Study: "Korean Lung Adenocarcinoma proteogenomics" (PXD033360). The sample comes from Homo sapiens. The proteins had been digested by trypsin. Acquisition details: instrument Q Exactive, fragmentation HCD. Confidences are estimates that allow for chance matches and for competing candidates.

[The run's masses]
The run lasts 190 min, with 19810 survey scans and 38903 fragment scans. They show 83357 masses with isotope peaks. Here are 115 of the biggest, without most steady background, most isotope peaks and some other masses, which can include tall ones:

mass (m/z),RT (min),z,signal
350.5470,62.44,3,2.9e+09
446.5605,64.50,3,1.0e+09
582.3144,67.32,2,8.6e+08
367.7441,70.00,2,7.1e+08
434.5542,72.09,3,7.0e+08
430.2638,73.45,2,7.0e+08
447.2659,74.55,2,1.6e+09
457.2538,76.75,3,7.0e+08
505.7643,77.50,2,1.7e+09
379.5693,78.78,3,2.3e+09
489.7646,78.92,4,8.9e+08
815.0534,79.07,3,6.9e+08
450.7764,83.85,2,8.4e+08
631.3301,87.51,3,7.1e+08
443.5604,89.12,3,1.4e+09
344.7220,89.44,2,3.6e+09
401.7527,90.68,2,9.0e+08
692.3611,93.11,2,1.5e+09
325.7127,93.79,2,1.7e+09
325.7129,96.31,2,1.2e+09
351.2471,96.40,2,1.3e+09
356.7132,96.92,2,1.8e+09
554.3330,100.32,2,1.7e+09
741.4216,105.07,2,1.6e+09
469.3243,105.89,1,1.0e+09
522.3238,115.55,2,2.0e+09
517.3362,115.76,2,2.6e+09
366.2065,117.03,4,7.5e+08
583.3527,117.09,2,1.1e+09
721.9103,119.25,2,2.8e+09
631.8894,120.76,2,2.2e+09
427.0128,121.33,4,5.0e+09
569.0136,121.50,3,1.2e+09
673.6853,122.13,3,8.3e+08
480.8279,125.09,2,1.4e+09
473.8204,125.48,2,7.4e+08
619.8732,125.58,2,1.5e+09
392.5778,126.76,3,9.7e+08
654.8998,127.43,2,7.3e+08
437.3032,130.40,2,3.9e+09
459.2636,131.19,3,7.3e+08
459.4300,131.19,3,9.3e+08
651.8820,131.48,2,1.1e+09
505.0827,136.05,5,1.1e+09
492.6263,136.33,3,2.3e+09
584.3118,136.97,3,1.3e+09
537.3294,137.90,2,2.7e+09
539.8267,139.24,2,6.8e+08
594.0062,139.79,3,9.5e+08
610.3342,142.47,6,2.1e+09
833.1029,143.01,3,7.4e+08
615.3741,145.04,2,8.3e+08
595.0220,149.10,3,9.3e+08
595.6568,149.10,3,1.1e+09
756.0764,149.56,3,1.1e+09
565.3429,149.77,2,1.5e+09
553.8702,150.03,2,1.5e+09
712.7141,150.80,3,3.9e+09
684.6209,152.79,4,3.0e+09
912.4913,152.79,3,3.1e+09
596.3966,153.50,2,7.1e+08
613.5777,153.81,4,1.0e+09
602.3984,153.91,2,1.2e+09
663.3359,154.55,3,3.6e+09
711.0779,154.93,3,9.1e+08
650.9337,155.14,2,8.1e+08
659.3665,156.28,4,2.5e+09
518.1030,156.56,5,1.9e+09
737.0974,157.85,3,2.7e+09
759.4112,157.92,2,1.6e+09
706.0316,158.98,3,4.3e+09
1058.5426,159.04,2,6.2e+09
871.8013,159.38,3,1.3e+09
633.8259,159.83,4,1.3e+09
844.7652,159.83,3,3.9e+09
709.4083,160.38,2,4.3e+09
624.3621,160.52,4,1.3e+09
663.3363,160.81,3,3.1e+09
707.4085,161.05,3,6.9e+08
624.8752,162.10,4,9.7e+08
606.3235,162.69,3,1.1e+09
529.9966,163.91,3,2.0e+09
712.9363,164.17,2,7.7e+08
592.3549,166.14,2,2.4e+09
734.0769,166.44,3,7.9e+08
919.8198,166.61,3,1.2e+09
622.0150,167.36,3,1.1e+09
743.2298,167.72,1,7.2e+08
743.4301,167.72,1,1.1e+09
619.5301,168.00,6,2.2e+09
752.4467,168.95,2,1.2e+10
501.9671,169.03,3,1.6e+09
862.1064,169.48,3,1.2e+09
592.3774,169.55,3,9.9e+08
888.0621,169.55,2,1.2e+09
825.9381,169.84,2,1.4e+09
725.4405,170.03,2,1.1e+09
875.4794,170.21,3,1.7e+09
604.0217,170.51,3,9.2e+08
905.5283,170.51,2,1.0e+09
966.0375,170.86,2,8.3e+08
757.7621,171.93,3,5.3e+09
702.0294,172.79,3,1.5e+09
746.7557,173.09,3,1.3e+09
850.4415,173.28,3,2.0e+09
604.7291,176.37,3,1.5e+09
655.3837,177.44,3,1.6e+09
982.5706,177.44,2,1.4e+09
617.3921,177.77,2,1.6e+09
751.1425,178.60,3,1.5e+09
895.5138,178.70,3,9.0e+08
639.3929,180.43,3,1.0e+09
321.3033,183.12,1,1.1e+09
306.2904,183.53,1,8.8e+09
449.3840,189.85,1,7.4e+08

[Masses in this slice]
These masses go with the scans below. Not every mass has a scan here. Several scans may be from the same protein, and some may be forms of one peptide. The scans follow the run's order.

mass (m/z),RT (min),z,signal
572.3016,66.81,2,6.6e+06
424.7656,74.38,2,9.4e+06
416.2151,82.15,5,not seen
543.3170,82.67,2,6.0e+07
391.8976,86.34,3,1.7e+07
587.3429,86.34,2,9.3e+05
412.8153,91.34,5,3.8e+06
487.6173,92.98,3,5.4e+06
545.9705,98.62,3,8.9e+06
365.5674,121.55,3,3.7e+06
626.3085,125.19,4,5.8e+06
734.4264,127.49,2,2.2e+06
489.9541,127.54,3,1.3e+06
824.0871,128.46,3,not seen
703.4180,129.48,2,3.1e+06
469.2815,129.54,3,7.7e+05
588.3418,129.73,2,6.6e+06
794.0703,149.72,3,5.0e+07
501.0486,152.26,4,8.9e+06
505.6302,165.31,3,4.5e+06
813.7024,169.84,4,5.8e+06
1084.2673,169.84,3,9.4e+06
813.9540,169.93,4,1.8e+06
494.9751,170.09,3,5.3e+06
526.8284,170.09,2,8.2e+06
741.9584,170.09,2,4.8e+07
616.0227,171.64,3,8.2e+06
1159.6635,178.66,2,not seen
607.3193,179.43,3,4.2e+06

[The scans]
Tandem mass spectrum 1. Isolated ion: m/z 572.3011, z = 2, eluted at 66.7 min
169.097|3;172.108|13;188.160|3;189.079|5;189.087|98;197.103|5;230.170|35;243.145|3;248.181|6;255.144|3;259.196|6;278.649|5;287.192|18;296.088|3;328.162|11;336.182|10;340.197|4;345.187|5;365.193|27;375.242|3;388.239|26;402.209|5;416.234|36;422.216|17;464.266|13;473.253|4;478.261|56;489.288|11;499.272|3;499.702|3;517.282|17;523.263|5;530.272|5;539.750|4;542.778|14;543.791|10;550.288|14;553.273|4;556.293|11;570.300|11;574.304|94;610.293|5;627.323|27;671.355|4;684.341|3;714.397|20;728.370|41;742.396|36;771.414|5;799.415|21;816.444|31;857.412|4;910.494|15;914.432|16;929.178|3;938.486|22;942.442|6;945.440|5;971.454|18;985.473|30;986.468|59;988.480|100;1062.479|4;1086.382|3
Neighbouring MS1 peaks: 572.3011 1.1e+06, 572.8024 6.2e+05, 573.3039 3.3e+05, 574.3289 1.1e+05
Best candidate: [+229.1629]-GETGPQGP[+15.9949]R [0.60] / other [0.40]
From: Collagen alpha-1(XXIV) chain (COL24A1, Q17RW2), if the peptide is right
Peaks accounted for:
- intact tag, 230.170
- a1, 259.196
- b1, 287.192
- y3-17, 328.162
- y3, 345.187
- a2, 388.239
- b2, 416.234
- a3, 489.288
- b3-18, 499.272
- b3, 517.282
- y5-17, 553.273
- b4-18, 556.293
- y5, 570.300
- b4, 574.304
- y6-17, 610.293
- y6, 627.323
- b5, 671.355
- y7, 728.370
- b6, 799.415
- y8, 857.412

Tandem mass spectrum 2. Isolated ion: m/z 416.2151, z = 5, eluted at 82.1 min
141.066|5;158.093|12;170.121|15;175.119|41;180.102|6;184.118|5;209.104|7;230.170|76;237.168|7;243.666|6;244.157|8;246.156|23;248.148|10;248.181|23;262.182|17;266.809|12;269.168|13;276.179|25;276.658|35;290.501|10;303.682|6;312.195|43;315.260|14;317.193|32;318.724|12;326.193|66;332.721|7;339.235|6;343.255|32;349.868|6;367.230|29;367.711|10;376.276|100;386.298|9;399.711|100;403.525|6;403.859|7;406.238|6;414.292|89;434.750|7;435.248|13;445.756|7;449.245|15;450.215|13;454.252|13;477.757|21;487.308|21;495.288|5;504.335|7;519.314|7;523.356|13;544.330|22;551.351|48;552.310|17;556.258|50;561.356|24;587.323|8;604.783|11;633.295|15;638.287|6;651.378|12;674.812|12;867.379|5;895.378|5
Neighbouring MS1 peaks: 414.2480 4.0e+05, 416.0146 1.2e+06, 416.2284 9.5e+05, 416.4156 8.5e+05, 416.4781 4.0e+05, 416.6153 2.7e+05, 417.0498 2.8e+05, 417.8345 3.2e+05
Best candidate: [+229.1629]-IAHIM[+15.9949]GPPDRC[+57.0215]EHAAR via the M+1 peak [0.99]
From: Far upstream element-binding protein 2 (KHSRP, Q92945)
Peaks accounted for:
- y1-17, 158.093
- y1, 175.119
- intact tag, 230.170
- y2, 246.156
- b3(2+), 276.179
- a1, 315.260
- y3, 317.193
- b4(2+), 332.721
- b1, 343.255
- a2, 386.298
- y10(3+), 403.525
- y10(3+) M+1, 403.859
- b5(2+), 406.238
- b2, 414.292
- b6(2+), 434.750
- b6(2+) M+1, 435.248
- y7(2+), 450.215
- y4, 454.252
- a3, 523.356
- b3, 551.351
- y9(2+), 556.258
- y10(2+), 604.783
- y11(2+), 633.295

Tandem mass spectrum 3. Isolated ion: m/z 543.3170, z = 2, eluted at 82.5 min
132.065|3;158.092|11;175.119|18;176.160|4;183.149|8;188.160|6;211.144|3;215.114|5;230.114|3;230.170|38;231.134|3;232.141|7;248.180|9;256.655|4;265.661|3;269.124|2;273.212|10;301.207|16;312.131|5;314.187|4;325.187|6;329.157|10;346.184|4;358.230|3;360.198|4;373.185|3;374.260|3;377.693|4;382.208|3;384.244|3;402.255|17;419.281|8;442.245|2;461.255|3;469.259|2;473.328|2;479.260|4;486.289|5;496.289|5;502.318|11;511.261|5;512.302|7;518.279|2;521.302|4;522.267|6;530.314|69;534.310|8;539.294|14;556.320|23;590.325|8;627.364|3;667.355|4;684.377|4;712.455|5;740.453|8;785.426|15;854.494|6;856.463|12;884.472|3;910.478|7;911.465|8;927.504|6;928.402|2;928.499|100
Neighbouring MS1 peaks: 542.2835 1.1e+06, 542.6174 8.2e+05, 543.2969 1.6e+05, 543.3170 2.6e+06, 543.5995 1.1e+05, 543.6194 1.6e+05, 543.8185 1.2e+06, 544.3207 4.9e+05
Best candidate: [+229.1629]-ATQPLNGR [0.99]
From: Carbonic anhydrase 9 (CA9, Q16790)
Peaks accounted for:
- y1-17, 158.092
- y1, 175.119
- internal-PL-28, 183.149
- internal-PL, 211.144
- y2-17, 215.114
- internal-TQ, 230.114
- intact tag, 230.170
- y2, 232.141
- a1, 273.212
- b1, 301.207
- internal-PLN, 325.187
- y3-17, 329.157
- y3, 346.184
- a2, 374.260
- internal-PLNG, 382.208
- b2-18, 384.244
- b2, 402.255
- y4-17, 442.245
- a3, 502.318
- b3-18, 512.302
- b3, 530.314
- parent-18(2+), 534.310
- y5-17, 539.294
- y5, 556.320
- b4, 627.364
- y6-17, 667.355
- y6, 684.377
- a5, 712.455
- b5, 740.453
- y7, 785.426
- b6, 854.494

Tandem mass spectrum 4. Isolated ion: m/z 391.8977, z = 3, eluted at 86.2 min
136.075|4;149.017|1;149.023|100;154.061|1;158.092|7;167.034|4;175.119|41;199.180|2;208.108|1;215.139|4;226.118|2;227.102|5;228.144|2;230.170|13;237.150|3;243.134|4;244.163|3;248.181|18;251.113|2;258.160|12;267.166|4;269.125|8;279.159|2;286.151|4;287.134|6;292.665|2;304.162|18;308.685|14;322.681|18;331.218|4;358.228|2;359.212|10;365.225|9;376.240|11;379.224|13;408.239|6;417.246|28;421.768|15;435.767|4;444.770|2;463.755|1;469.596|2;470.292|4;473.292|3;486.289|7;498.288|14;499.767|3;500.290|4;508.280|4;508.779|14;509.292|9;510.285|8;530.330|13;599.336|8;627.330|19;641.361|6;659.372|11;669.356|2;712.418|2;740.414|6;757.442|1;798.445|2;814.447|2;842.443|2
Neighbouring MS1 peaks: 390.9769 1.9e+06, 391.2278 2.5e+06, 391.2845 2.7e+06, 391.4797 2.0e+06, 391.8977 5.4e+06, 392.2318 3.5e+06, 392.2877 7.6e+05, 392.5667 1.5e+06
Best candidate: [+229.1629]-ERELIER [0.99]
From: Calcium uniporter protein, mitochondrial (MCU, Q8NE86)
Peaks accounted for:
- y1-17, 158.092
- y1, 175.119
- internal-EL-28, 215.139
- intact tag, 230.170
- internal-EL, 243.134
- b2(2+), 258.160
- y2-18, 286.151
- y2-17, 287.134
- y2, 304.162
- b3(2+), 322.681
- a1, 331.218
- b1, 359.212
- b4(2+), 379.224
- y6(2+), 408.239
- y3, 417.246
- b5(2+), 435.767
- b2-17, 498.288
- b6(2+), 500.290
- y4, 530.330
- b3-17, 627.330
- y5-18, 641.361
- y5, 659.372
- b4-17, 740.414
- b4, 757.442
- y6-17, 798.445

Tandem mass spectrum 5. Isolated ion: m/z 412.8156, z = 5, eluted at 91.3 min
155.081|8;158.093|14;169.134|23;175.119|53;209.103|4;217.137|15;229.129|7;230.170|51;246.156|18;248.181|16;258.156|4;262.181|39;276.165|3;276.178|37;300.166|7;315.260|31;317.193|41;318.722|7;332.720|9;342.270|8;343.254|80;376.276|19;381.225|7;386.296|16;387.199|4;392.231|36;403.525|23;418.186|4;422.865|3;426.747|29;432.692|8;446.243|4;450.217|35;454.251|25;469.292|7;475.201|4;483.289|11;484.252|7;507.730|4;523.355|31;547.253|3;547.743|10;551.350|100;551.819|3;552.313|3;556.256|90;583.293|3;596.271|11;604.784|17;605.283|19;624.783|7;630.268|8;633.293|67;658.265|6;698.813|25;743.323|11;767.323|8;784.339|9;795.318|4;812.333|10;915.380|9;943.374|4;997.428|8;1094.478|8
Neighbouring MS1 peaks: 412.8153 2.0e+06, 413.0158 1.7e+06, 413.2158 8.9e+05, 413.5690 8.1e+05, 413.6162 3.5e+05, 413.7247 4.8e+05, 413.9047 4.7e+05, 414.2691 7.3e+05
Best candidate: [+229.1629]-IAHIMGPPDRC[+57.0215]EHAAR [0.99]
From: Far upstream element-binding protein 2 (KHSRP, Q92945)
Peaks accounted for:
- internal-GP, 155.081
- y1-17, 158.093
- y1, 175.119
- internal-AH, 209.103
- y2-17, 229.129
- intact tag, 230.170
- y2, 246.156
- b3(2+), 276.178
- y3-17, 300.166
- a1, 315.260
- y3, 317.193
- b4(2+), 332.720
- b1, 343.254
- a2, 386.296
- y10(3+), 403.525
- b6(2+), 426.747
- y7(2+), 450.217
- y4, 454.251
- y8(2+), 507.730
- a3, 523.355
- y9-18(2+), 547.253
- y9-17(2+), 547.743
- b3, 551.350
- y9(2+), 556.256
- y5, 583.293
- y10-17(2+), 596.271
- y10(2+), 604.784
- y10(2+) M+1, 605.283
- y11-17(2+), 624.783
- y11(2+), 633.293
- internal-PDRC[+57.0215]E, 658.265
- y12(2+), 698.813
- y6, 743.323
- internal-PDRC[+57.0215]EH, 795.318
- y8-17, 997.428
- y9-17, 1094.478

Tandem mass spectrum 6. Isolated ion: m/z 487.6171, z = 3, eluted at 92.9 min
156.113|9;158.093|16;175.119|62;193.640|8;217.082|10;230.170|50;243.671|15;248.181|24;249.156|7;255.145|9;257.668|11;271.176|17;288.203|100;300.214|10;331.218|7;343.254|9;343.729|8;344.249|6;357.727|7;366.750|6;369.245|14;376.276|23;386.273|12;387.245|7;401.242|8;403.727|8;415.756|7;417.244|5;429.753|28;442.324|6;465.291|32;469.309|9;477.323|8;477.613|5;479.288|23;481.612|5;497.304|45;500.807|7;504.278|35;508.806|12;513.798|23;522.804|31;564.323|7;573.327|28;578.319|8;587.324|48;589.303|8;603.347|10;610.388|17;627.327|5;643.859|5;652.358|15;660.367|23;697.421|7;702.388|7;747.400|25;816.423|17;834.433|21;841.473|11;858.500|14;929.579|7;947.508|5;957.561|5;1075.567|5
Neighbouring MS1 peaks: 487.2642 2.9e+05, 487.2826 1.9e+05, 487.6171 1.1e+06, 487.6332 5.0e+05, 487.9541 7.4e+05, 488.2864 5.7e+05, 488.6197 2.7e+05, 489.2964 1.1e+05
Best candidate: [+229.1629]-VILIEC[+57.0215]SELR [0.95]
From: Interleukin-1 receptor accessory protein-like 1 (IL1RAPL1, Q9NZN1)
Peaks accounted for:
- y1-17, 158.093
- y1, 175.119
- intact tag, 230.170
- y2-17, 271.176
- y2, 288.203
- y3, 417.244
- b2, 442.324
- parent-18(3+), 481.612
- y4, 504.278
- b6, 957.561

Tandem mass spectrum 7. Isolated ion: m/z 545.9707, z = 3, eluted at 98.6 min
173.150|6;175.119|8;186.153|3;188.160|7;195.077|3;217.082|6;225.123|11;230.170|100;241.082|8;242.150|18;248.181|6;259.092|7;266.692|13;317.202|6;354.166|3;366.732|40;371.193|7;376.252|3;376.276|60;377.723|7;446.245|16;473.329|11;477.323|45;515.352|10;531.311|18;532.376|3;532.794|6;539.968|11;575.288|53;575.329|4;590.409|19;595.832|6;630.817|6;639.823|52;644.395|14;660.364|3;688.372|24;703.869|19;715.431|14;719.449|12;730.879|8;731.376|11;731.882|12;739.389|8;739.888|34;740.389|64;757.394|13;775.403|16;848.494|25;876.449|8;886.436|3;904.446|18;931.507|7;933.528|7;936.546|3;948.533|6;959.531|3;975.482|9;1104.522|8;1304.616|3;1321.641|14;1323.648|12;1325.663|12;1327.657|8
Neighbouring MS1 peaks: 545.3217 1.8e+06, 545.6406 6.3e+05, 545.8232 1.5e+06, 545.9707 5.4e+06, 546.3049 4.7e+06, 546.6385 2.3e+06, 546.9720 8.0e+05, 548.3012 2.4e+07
Best candidate: [+229.1629]-SEELSEAERK[+229.1629] [0.99]
From: Cytoglobin (CYGB, Q8WWM9)
Peaks accounted for:
- intact tag, 230.170
- y2(2+), 266.692
- b1, 317.202
- y4(2+), 366.732
- y1, 376.276
- b2, 446.245
- y2-17, 515.352
- y7(2+), 531.311
- y2, 532.376
- parent-18(3+), 539.968
- b3, 575.288
- y8(2+), 595.832
- b9(2+), 630.817
- y3-17, 644.395
- b4, 688.372
- y4-17, 715.431
- b5-18, 757.394
- b5, 775.403
- a6, 876.449
- b6-18, 886.436
- b6, 904.446
- y6-17, 931.507
- y6, 948.533
- b7, 975.482
- b8, 1104.522

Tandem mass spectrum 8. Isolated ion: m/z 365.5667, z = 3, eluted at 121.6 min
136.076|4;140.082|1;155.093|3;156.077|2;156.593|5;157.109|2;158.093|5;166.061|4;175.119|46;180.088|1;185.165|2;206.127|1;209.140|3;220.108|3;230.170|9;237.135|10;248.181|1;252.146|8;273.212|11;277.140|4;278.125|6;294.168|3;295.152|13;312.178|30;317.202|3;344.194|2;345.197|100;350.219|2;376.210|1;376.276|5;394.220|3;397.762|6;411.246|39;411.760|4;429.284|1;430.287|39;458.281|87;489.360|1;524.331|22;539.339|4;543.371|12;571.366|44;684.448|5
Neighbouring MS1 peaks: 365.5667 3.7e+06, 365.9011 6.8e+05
Best candidate: [+229.1629]-DLLLVHR [0.50] / [+229.1629]-DILLVHR [0.50]
These differ only by I and L, which have the same mass.
From: E3 ubiquitin-protein ligase HACE1 (HACE1, Q8IYU2) (or a close relative)
Fragments explained for the leading candidate:
- y2(2+), 156.593
- y1-18, 157.109
- y1-17, 158.093
- y1, 175.119
- y3(2+), 206.127
- internal-VH-28, 209.140
- intact tag, 230.170
- internal-VH, 237.135
- y2-18, 294.168
- y2-17, 295.152
- y2, 312.178
- a1, 317.202
- b1, 345.197
- internal-LVH, 350.219
- y3-17, 394.220
- y3, 411.246
- a2, 430.287
- b2, 458.281
- y4, 524.331
- a3, 543.371
- b3, 571.366
- b4, 684.448

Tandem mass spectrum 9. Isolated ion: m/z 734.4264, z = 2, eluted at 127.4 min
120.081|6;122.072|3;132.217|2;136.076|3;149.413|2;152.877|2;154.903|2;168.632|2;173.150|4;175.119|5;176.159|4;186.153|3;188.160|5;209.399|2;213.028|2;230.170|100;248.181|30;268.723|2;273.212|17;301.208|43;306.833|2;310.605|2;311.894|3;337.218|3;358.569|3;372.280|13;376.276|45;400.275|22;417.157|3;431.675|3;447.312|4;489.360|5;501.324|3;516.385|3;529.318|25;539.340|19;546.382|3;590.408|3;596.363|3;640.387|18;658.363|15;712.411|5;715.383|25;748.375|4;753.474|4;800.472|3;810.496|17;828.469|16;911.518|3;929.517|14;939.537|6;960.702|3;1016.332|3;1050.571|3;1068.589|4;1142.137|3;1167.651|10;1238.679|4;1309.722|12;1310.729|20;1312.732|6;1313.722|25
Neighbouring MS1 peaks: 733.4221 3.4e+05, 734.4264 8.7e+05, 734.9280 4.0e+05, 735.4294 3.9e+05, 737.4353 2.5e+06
Best candidate: [+229.1629]-AVEEGLTYK[+229.1629] [0.99]
From: RRP12-like protein (RRP12, Q5JTH9)
Peaks accounted for:
- immonium Y, 136.076
- intact tag, 230.170
- a1, 273.212
- b1, 301.208
- a2, 372.280
- y1, 376.276
- b2, 400.275
- a3, 501.324
- b3, 529.318
- y2, 539.340
- y3, 640.387
- b4, 658.363
- b5, 715.383
- y4, 753.474
- a6, 800.472
- y5, 810.496
- b6, 828.469
- b7-18, 911.518
- b7, 929.517
- y6, 939.537
- y7-18, 1050.571
- y7, 1068.589
- y8, 1167.651

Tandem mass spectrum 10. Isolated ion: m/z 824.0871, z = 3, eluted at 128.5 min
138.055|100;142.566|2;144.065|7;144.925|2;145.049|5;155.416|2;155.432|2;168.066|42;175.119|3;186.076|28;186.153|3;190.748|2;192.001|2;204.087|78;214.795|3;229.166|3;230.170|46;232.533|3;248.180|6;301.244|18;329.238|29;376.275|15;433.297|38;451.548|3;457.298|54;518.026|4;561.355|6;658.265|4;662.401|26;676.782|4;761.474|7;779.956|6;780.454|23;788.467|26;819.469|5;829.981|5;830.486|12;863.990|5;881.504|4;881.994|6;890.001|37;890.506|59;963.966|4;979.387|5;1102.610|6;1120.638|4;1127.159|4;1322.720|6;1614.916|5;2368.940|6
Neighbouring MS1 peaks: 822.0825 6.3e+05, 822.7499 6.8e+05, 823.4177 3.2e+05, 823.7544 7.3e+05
Best candidate: [+229.1629]-VQPFN[+892.3172]VTQGK[+229.1629] via the M+2 peak [0.90]
From: Lysosome-associated membrane glycoprotein 2 (LAMP2, P13473)
Peaks accounted for:
- HexNAc fragment, 138.055
- HexNAc fragment, 144.065
- HexNAc-2H2O, 168.066
- HexNAc-H2O, 186.076
- HexNAc, 204.087
- intact tag, 230.170
- a1, 301.244
- b1, 329.238
- y1, 376.275
- y2, 433.297
- b2, 457.298
- y3, 561.355
- y4, 662.401
- y5, 761.474
- Y0(2+), 788.467
- Y1(2+), 890.001
- Y1(2+) M+1, 890.506
- y8-17, 1102.610

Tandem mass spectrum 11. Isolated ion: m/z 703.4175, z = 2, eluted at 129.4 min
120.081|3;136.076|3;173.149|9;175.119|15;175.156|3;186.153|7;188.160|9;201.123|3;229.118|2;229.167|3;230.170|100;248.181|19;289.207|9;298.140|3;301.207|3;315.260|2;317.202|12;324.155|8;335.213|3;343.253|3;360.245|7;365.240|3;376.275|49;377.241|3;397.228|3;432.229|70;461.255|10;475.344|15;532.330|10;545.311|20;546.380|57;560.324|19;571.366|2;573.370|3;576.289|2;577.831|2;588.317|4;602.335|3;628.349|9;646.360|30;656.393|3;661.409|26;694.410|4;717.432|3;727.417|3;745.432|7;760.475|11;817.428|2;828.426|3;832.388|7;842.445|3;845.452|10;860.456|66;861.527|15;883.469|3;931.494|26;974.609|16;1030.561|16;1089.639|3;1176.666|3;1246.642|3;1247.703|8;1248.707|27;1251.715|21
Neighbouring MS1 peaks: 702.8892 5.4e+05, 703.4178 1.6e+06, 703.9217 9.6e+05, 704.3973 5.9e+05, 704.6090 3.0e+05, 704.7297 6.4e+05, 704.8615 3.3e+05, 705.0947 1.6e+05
Best candidate: [+229.1629]-SDLTVDAVK[+229.1629] [0.99]
From: RRP12-like protein (RRP12, Q5JTH9)
Peaks accounted for:
- internal-TV, 201.123
- internal-DL, 229.118
- intact tag, 230.170
- a1, 289.207
- b1, 317.202
- y1, 376.275
- b2, 432.229
- y2, 475.344
- b3, 545.311
- y3, 546.380
- b4-18, 628.349
- b4, 646.360
- y4, 661.409
- parent-18(2+), 694.410
- a5, 717.432
- b5-18, 727.417
- b5, 745.432
- y5, 760.475
- b6-18, 842.445
- b6, 860.456
- y6, 861.527
- b7, 931.494
- y7, 974.609
- b8, 1030.561
- y8, 1089.639

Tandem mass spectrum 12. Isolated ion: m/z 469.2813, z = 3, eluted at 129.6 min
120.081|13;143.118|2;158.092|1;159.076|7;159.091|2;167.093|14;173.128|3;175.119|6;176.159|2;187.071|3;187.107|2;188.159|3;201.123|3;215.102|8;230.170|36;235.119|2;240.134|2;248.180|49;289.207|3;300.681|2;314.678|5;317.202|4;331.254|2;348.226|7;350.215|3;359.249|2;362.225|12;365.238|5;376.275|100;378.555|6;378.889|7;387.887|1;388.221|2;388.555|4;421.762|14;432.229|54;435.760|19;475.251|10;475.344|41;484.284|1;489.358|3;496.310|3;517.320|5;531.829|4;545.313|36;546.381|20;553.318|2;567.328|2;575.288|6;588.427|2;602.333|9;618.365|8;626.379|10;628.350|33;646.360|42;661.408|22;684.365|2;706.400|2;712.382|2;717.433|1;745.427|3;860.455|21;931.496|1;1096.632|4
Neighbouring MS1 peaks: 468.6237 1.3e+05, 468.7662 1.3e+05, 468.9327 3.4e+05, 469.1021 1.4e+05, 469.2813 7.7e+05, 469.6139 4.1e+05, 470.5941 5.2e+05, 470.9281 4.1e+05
The same neutral mass as scan 11, at another charge and at about the same time. The peaks in common include that scan's b4, b5, b6, b7, y1, y2, y3 and y4.
Best candidate: [+229.1629]-SDLTVDAVK[+229.1629] [0.99]
From: RRP12-like protein (RRP12, Q5JTH9)
Peaks accounted for:
- internal-DA-28, 159.076
- internal-TV-28, 173.128
- internal-DA, 187.071
- internal-VD-28, 187.107
- internal-TV, 201.123
- internal-VD, 215.102
- intact tag, 230.170
- a1, 289.207
- b1, 317.202
- y1-17, 359.249
- y1, 376.275
- b2, 432.229
- y2, 475.344
- a3, 517.320
- b3, 545.313
- y3, 546.381
- a4, 618.365
- b4-18, 628.350
- b4, 646.360
- y4, 661.408
- a5, 717.433
- b5, 745.427
- b6, 860.455
- b7, 931.496

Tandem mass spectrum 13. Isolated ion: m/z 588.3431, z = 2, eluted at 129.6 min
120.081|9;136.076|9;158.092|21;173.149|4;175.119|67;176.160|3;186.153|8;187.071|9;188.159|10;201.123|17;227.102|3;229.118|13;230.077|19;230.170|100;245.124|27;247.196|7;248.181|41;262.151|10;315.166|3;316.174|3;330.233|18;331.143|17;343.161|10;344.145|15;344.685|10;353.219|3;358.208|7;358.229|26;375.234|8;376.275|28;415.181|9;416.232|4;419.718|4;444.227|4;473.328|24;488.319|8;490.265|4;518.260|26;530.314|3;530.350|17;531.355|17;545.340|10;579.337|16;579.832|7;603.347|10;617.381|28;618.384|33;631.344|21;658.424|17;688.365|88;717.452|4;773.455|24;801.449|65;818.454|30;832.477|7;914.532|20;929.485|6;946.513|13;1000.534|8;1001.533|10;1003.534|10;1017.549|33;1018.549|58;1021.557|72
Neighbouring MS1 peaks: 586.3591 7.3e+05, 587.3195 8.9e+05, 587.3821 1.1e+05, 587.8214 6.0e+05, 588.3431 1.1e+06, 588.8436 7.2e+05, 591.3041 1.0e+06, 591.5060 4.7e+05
Best candidate: [+229.1629]-QC[+57.0215]LGLLSR [0.99]
From: Nuclear pore complex protein Nup205 (NUP205, Q92621)
Peaks accounted for:
- y1-17, 158.092
- y1, 175.119
- internal-LS, 201.123
- intact tag, 230.170
- y2-17, 245.124
- y2, 262.151
- a1, 330.233
- internal-C[+57.0215]LG, 331.143
- y3-17, 358.208
- b1, 358.229
- y3, 375.234
- internal-C[+57.0215]LGL, 444.227
- y4, 488.319
- a2, 490.265
- b2, 518.260
- y5, 545.340
- parent-18(2+), 579.337
- parent-17(2+), 579.832
- a3, 603.347
- b3, 631.344
- y6, 658.424
- b4, 688.365
- a5, 773.455
- b5, 801.449
- y7, 818.454
- b6, 914.532

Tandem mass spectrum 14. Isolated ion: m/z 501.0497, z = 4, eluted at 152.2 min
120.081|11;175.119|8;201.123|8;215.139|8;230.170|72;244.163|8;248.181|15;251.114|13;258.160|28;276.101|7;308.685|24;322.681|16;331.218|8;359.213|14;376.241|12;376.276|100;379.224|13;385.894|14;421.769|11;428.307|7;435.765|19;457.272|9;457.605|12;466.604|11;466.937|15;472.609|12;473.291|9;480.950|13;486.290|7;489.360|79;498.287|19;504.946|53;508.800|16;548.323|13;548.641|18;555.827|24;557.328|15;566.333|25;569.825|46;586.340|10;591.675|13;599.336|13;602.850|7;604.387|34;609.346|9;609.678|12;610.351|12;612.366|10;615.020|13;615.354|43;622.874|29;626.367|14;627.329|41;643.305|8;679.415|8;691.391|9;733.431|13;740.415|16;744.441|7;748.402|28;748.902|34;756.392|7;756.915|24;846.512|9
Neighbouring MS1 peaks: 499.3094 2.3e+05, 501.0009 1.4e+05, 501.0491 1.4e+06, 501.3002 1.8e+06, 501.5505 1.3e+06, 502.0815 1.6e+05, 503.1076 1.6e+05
Compared with scan 4, the neutral mass is about 827.50 Da heavier. Shared peaks include scan 4's b1, b2(2+), b3(2+), b4(2+) and b5(2+).
Best candidate: [+229.1629]-ERELIERLEDLK[+229.1629] [0.99]
From: Calcium uniporter protein, mitochondrial (MCU, Q8NE86)
Peaks accounted for:
- intact tag, 230.170
- b2(2+), 258.160
- b3(2+), 322.681
- a1, 331.218
- b1, 359.213
- y1, 376.276
- b4(2+), 379.224
- b7(3+), 385.894
- b5(2+), 435.765
- b9(3+), 466.604
- b9(3+) M+1, 466.937
- y2, 489.360
- b2-17, 498.287
- b10(3+), 504.946
- y11(3+), 548.323
- y7-18(2+), 557.328
- y7(2+), 566.333
- b7-17(2+), 569.825
- y3, 604.387
- y8(2+), 622.874
- b8-17(2+), 626.367
- b3-17, 627.329
- y9(2+), 679.415
- y4, 733.431
- b4-17, 740.415
- b10-17(2+), 748.402
- b10-17(2+) M+1, 748.902
- b10(2+), 756.915
- y5, 846.512

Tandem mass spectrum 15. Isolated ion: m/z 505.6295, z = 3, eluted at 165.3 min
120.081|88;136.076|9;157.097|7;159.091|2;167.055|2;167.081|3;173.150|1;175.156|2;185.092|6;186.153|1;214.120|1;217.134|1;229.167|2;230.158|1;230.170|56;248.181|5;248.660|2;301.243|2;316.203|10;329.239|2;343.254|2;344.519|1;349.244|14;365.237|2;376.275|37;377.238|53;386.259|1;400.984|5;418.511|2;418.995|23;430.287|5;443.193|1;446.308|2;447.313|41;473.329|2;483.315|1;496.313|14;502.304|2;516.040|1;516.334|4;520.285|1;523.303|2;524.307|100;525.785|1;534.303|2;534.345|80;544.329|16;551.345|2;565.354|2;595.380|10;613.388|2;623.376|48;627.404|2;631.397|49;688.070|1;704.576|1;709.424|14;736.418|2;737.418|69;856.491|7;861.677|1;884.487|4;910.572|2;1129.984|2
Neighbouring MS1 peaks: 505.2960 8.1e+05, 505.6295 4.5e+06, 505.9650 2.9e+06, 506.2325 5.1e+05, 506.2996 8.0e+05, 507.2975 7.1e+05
Best candidate: [+229.1629]-FFVNFPSAK[+229.1629] [0.99]
From: Cytoglobin (CYGB, Q8WWM9)
Peaks accounted for:
- immonium F, 120.081
- internal-PS-28, 157.097
- internal-PS-18, 167.081
- internal-PS, 185.092
- internal-VN, 214.120
- intact tag, 230.170
- y4(2+), 316.203
- a1, 349.244
- y1, 376.275
- b1, 377.238
- y2-17, 430.287
- y2, 447.313
- a2, 496.313
- y3-18, 516.334
- b2, 524.307
- y3, 534.345
- a3, 595.380
- y4-18, 613.388
- b3, 623.376
- y4, 631.397
- a4, 709.424
- b4, 737.418
- a5, 856.491
- b5, 884.487

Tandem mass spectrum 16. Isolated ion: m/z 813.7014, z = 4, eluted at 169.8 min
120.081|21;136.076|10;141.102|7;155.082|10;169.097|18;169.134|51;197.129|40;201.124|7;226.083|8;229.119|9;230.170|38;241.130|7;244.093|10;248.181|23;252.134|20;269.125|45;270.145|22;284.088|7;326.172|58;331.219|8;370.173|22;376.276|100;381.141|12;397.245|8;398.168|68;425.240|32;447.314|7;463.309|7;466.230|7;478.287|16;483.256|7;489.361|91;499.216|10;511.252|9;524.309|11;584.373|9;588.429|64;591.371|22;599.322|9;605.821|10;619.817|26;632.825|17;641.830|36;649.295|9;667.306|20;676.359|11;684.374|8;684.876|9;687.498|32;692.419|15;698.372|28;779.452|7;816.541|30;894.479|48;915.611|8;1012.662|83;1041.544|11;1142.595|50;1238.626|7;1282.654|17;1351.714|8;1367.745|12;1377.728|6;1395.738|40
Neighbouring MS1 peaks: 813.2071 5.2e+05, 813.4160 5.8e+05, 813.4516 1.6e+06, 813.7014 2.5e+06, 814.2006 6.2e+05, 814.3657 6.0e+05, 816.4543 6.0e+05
Best candidate: [+229.1629]-TFITSDFMTGIPATP[+15.9949]GNEIPVEVVLK[+229.1629] via the M+1 peak [0.60] / [+229.1629]-TFITSDFM[+15.9949]TGIPATPGNEIPVEVVLK[+229.1629] via the M+1 peak [0.30]
Same sequence; the site is what is uncertain.
From: GMP synthase [glutamine-hydrolyzing] (GMPS, P49915)
Fragments explained for the leading candidate:
- immonium F, 120.081
- intact tag, 230.170
- internal-PAT-18, 252.134
- internal-PAT, 270.145
- internal-PVE, 326.172
- b1, 331.219
- y1, 376.276
- internal-PVEV, 425.240
- b2, 478.287
- y2, 489.361
- internal-PVEVV, 524.309
- y3, 588.429
- b3, 591.371
- y4, 687.498
- b4, 692.419
- b5, 779.452
- y5, 816.541
- b6, 894.479
- y6, 915.611
- y7, 1012.662
- b7, 1041.544

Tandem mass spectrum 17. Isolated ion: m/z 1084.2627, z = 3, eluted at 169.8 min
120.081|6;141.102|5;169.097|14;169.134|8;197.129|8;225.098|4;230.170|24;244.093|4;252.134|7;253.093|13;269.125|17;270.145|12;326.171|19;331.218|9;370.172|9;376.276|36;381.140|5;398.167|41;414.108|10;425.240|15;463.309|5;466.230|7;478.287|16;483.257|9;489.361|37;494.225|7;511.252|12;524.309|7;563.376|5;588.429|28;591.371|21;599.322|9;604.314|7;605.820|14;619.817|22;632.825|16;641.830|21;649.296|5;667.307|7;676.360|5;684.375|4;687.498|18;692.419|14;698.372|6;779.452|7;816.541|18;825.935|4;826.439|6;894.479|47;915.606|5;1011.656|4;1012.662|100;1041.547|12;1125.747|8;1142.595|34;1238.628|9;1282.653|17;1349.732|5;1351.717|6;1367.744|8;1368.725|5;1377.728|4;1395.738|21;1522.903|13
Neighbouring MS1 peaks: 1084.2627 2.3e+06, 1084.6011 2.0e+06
Best candidate: [+229.1629]-TFITSDFM[+15.9949]TGIPATPGNEIPVEVVLK[+229.1629] [0.98]
From: GMP synthase [glutamine-hydrolyzing] (GMPS, P49915)
Peaks accounted for:
- immonium F, 120.081
- internal-PA-28, 141.102
- internal-PA, 169.097
- internal-PV-28, 169.134
- internal-PV, 197.129
- intact tag, 230.170
- internal-NE, 244.093
- internal-PAT-18, 252.134
- internal-PGN, 269.125
- internal-PAT, 270.145
- internal-PVE, 326.171
- b1, 331.218
- internal-TPGN, 370.172
- y1, 376.276
- internal-PGNE, 398.167
- internal-PVEV, 425.240
- b2, 478.287
- y2, 489.361
- internal-PGNEI, 511.252
- internal-PVEVV, 524.309
- y8(2+), 563.376
- y3, 588.429
- b3, 591.371
- y4, 687.498
- b4, 692.419
- b5, 779.452
- y5, 816.541
- b6, 894.479
- y6, 915.606
- y7, 1012.662
- b7, 1041.547
- y8, 1125.747
- b10-64, 1282.653
- b11-64, 1395.738
- y12, 1522.903

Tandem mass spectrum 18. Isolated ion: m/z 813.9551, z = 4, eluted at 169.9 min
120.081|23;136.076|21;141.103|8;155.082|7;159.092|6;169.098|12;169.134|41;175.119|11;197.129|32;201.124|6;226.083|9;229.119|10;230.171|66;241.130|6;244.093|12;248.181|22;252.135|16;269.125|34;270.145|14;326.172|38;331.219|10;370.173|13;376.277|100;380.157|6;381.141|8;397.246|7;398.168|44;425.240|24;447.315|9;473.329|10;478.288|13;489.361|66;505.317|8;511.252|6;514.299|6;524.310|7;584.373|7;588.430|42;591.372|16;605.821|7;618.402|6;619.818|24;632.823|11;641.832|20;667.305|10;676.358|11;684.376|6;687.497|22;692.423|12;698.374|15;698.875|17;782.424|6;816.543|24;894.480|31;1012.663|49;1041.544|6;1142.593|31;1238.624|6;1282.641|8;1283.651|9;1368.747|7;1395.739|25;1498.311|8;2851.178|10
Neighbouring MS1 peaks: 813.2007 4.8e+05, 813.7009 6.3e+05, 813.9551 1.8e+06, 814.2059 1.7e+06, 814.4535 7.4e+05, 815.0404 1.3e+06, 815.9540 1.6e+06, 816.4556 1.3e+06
Best candidate: [+229.1629]-TFITSDFMTGIPATP[+15.9949]GNEIPVEVVLK[+229.1629] via the M+2 peak [0.55] / [+229.1629]-TFITSDFM[+15.9949]TGIPATPGNEIPVEVVLK[+229.1629] via the M+2 peak [0.25] / other [0.20]
Same sequence; the site is what is uncertain.
From: GMP synthase [glutamine-hydrolyzing] (GMPS, P49915)
Fragments explained for the leading candidate:
- immonium F, 120.081
- intact tag, 230.171
- internal-PAT-18, 252.135
- internal-PAT, 270.145
- internal-PVE, 326.172
- b1, 331.219
- y1, 376.277
- internal-PVEV, 425.240
- b2, 478.288
- y2, 489.361
- internal-PVEVV, 524.310
- y3, 588.430
- b3, 591.372
- y4, 687.497
- b4, 692.423
- y5, 816.543
- b6, 894.480
- y7, 1012.663
- b7, 1041.544

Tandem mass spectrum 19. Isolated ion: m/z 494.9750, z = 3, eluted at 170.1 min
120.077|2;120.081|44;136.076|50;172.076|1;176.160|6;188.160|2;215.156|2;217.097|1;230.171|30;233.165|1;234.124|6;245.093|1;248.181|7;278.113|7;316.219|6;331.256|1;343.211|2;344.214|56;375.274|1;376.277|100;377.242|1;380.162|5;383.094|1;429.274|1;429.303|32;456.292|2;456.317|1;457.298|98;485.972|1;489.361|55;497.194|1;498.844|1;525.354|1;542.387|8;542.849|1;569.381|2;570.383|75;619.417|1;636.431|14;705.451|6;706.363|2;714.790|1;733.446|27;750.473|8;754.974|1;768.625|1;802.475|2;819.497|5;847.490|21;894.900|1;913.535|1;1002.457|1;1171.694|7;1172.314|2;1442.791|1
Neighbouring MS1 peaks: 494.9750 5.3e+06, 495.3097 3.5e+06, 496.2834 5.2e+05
Best candidate: [+229.1629]-NILYNFLK[+229.1629] [0.99]
From: Beta-1,3-galactosyl-O-glycosyl-glycoprotein beta-1,6-N-acetylglucosaminyltransferase 3 (GCNT3, O95395)
Peaks accounted for:
- immonium F, 120.081
- immonium Y, 136.076
- intact tag, 230.171
- internal-YN, 278.113
- a1, 316.219
- b1, 344.214
- y1, 376.277
- a2, 429.303
- b2, 457.298
- y2, 489.361
- a3, 542.387
- b3, 570.383
- y3, 636.431
- a4, 705.451
- b4, 733.446
- y4, 750.473
- a5, 819.497
- b5, 847.490
- y5, 913.535

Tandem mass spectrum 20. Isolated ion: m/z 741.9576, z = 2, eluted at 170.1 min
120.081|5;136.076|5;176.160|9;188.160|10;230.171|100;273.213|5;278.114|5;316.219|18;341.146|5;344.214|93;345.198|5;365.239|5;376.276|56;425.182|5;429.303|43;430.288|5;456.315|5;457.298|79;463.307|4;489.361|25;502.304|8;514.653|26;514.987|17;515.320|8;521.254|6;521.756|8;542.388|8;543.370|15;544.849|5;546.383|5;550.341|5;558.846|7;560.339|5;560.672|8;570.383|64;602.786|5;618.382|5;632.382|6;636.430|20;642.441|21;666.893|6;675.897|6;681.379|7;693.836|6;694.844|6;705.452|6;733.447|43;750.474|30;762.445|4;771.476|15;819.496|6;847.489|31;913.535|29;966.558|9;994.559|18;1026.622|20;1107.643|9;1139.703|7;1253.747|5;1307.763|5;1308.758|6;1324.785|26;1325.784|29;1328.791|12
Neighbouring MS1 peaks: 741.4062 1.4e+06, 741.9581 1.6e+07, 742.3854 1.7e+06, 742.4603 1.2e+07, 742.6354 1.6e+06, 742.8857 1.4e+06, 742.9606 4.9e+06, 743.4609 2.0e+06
The same neutral mass as scan 19, at another charge and at about the same time. The peaks in common include scan 19's b3, b4, b5, y1, y2, y3, y4 and y5.
Best candidate: [+229.1629]-NILYNFLK[+229.1629] [0.99]
From: Beta-1,3-galactosyl-O-glycosyl-glycoprotein beta-1,6-N-acetylglucosaminyltransferase 3 (GCNT3, O95395)
Peaks accounted for:
- immonium F, 120.081
- immonium Y, 136.076
- intact tag, 230.171
- internal-YN, 278.114
- a1, 316.219
- b1, 344.214
- y1, 376.276
- internal-YNF, 425.182
- a2, 429.303
- b2, 457.298
- y2, 489.361
- a3, 542.388
- b3, 570.383
- y3, 636.430
- a4, 705.452
- b4, 733.447
- y4, 750.474
- a5, 819.496
- b5, 847.489
- y5, 913.535
- a6, 966.558
- b6, 994.559
- y6, 1026.622
- b7, 1107.643
- y7, 1139.703

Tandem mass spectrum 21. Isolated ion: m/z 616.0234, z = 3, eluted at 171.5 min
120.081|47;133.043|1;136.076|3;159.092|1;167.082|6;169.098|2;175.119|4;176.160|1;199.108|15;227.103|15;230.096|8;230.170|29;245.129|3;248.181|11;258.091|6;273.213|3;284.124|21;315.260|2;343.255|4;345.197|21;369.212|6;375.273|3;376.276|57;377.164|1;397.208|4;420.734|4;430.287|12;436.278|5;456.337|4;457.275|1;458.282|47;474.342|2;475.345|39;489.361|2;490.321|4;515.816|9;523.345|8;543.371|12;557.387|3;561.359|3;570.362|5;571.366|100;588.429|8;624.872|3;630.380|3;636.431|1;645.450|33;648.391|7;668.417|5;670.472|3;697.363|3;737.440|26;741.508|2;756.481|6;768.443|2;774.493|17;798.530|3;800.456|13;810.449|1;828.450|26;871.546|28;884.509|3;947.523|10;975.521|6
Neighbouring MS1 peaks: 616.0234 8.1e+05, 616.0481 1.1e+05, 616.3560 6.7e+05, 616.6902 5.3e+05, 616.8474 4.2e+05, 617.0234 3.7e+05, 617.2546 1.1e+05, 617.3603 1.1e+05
Best candidate: [+229.1629]-DLLPC[+57.0215]FPEGLVK[+229.1629] [0.99]
From: RRP12-like protein (RRP12, Q5JTH9)
Peaks accounted for:
- immonium F, 120.081
- immonium C(cam), 133.043
- internal-PE-28, 199.108
- internal-PE, 227.103
- internal-PC[+57.0215]-28, 230.096
- intact tag, 230.170
- internal-FP, 245.129
- internal-PC[+57.0215], 258.091
- internal-PEG, 284.124
- b1, 345.197
- y1, 376.276
- internal-PEGL, 397.208
- a2, 430.287
- y6(2+), 436.278
- b2, 458.282
- y2, 475.345
- a3, 543.371
- b3, 571.366
- y3, 588.429
- y4, 645.450
- b4, 668.417
- y5-18, 756.481
- y5, 774.493
- a5, 800.456
- b5, 828.450
- y6, 871.546
- a6, 947.523
- b6, 975.521

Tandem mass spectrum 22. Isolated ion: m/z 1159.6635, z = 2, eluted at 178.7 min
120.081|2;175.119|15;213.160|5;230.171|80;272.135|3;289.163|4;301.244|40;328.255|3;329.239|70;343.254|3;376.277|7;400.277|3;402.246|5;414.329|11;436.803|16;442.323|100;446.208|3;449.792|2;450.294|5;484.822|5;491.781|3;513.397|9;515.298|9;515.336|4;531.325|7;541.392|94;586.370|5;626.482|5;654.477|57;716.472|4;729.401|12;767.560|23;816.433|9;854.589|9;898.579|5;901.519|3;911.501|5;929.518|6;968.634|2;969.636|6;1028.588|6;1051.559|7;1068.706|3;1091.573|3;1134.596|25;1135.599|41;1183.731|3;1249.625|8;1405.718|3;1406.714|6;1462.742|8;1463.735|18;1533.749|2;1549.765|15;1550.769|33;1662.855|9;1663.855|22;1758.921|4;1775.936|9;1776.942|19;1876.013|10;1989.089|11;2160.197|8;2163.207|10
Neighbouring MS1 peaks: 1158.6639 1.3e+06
Best candidate: [+229.1629]-VLVLLSGGVDSTVC[+57.0215]TALLNR via the M+2 peak [0.99]
From: GMP synthase [glutamine-hydrolyzing] (GMPS, P49915)
Peaks accounted for:
- y1, 175.119
- internal-LV, 213.160
- intact tag, 230.171
- y2-17, 272.135
- y2, 289.163
- a1, 301.244
- b1, 329.239
- y3, 402.246
- a2, 414.329
- b2, 442.323
- internal-C[+57.0215]TAL, 446.208
- a3, 513.397
- y4, 515.336
- b3, 541.392
- y5, 586.370
- a4, 626.482
- b4, 654.477
- b5, 767.560
- b6, 854.589
- b8, 968.634
- b8 M+1, 969.636
- y10, 1134.596
- y10 M+1, 1135.599
- y11, 1249.625
- y13, 1405.718
- y13 M+1, 1406.714
- y14, 1462.742
- y14 M+1, 1463.735
- y15, 1549.765
- y15 M+1, 1550.769
- y16, 1662.855
- y16 M+1, 1663.855
- y17-17, 1758.921
- y17, 1775.936
- y17 M+1, 1776.942

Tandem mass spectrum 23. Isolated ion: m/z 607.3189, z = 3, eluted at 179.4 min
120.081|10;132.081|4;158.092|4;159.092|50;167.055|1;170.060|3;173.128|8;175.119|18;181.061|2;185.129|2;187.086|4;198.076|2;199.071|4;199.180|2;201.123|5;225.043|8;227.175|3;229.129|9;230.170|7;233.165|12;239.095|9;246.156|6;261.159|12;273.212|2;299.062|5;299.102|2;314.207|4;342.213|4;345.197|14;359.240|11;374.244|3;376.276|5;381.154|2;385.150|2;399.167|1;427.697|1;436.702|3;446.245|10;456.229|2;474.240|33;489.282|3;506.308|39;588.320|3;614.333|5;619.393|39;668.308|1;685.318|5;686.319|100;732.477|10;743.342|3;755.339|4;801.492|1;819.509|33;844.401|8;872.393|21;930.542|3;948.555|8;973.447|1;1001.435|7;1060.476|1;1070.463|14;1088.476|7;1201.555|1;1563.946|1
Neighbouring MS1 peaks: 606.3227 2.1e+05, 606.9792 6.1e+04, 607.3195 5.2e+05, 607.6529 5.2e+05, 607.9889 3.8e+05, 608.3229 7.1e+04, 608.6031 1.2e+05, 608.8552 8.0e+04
Best candidate: [+229.1629]-DEPDWESLIFLAR [0.99]
From: GMP synthase [glutamine-hydrolyzing] (GMPS, P49915)
Peaks accounted for:
- immonium F, 120.081
- y1-17, 158.092
- immonium W, 159.092
- internal-SL-28, 173.128
- y1, 175.119
- internal-LA, 185.129
- internal-LI-28, 199.180
- internal-SL, 201.123
- internal-LI, 227.175
- y2-17, 229.129
- intact tag, 230.170
- internal-IF-28, 233.165
- y2, 246.156
- internal-IF, 261.159
- internal-SLI, 314.207
- y3-17, 342.213
- b1, 345.197
- y3, 359.240
- internal-LIF, 374.244
- internal-PDW, 399.167
- a2, 446.245
- b2-18, 456.229
- b2, 474.240
- y4-17, 489.282
- y4, 506.308
- y5, 619.393
- b4-18, 668.308
- b4, 686.319
- y6, 732.477
- y7-18, 801.492
- y7, 819.509
- a5, 844.401
- b5, 872.393
- y8-18, 930.542
- y8, 948.555
- a6, 973.447
- b6, 1001.435
- a7, 1060.476
- b7-18, 1070.463
- b7, 1088.476
- b8, 1201.555

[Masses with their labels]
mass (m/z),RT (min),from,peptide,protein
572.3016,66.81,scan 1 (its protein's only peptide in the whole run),[+229.1629]-GETGPQGP[+15.9949]R (uncertain),"COL24A1, if the peptide is right (rests on one peptide)"
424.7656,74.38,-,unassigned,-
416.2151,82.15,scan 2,[+229.1629]-IAHIM[+15.9949]GPPDRC[+57.0215]EHAAR via the M+1 peak,KHSRP
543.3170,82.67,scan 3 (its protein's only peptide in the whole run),[+229.1629]-ATQPLNGR,CA9 (rests on one peptide)
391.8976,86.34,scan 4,[+229.1629]-ERELIER,MCU
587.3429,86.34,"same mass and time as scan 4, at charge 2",[+229.1629]-ERELIER,MCU
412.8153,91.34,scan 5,[+229.1629]-IAHIMGPPDRC[+57.0215]EHAAR,KHSRP
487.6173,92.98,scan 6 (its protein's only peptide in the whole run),[+229.1629]-VILIEC[+57.0215]SELR,IL1RAPL1 (rests on one peptide)
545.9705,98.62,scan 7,[+229.1629]-SEELSEAERK[+229.1629],CYGB
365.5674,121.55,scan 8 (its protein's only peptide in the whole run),[+229.1629]-DLLLVHR (I or L uncertain),HACE1 (or a close relative) (rests on one peptide)
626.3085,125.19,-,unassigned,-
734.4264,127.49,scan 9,[+229.1629]-AVEEGLTYK[+229.1629],RRP12
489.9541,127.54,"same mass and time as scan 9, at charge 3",[+229.1629]-AVEEGLTYK[+229.1629],RRP12
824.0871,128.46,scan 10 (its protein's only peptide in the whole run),[+229.1629]-VQPFN[+892.3172]VTQGK[+229.1629] via the M+2 peak,LAMP2 (rests on one peptide)
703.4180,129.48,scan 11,[+229.1629]-SDLTVDAVK[+229.1629],RRP12
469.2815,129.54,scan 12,[+229.1629]-SDLTVDAVK[+229.1629],RRP12
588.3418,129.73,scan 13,[+229.1629]-QC[+57.0215]LGLLSR,NUP205
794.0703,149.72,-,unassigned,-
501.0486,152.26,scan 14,[+229.1629]-ERELIERLEDLK[+229.1629],MCU
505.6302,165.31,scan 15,[+229.1629]-FFVNFPSAK[+229.1629],CYGB
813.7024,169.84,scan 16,[+229.1629]-TFITSDFMTGIPATP[+15.9949]GNEIPVEVVLK[+229.1629] via the M+1 peak (site uncertain),GMPS
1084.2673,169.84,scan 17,[+229.1629]-TFITSDFM[+15.9949]TGIPATPGNEIPVEVVLK[+229.1629],GMPS
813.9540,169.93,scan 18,[+229.1629]-TFITSDFMTGIPATP[+15.9949]GNEIPVEVVLK[+229.1629] via the M+2 peak (site uncertain),GMPS
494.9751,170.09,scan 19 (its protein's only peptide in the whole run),[+229.1629]-NILYNFLK[+229.1629],GCNT3 (rests on one peptide)
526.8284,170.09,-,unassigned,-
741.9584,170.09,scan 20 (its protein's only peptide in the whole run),[+229.1629]-NILYNFLK[+229.1629],GCNT3 (rests on one peptide)
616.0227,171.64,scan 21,[+229.1629]-DLLPC[+57.0215]FPEGLVK[+229.1629],RRP12
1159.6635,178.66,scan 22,[+229.1629]-VLVLLSGGVDSTVC[+57.0215]TALLNR via the M+2 peak,GMPS
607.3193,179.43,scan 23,[+229.1629]-DEPDWESLIFLAR,GMPS

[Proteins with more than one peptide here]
- Scans 4 and 14: 2 peptides of Calcium uniporter protein, mitochondrial (MCU, Q8NE86). These scans cover residues 200-211 of its 351 residues.
- Scans 7 and 15: 2 peptides of Cytoglobin (CYGB, Q8WWM9). These scans cover residues 16-25 and 49-57 of its 190 residues.
- Scans 9, 11, 12 and 21: 3 peptides of RRP12-like protein (RRP12, Q5JTH9). These scans cover residues 49-57, 313-324 and 474-482 of its 1297 residues.
- Scans 16, 17, 18, 22 and 23: 3 peptides of GMP synthase [glutamine-hydrolyzing] (GMPS, P49915). These scans cover residues 239-258, 536-548 and 639-664 of its 693 residues.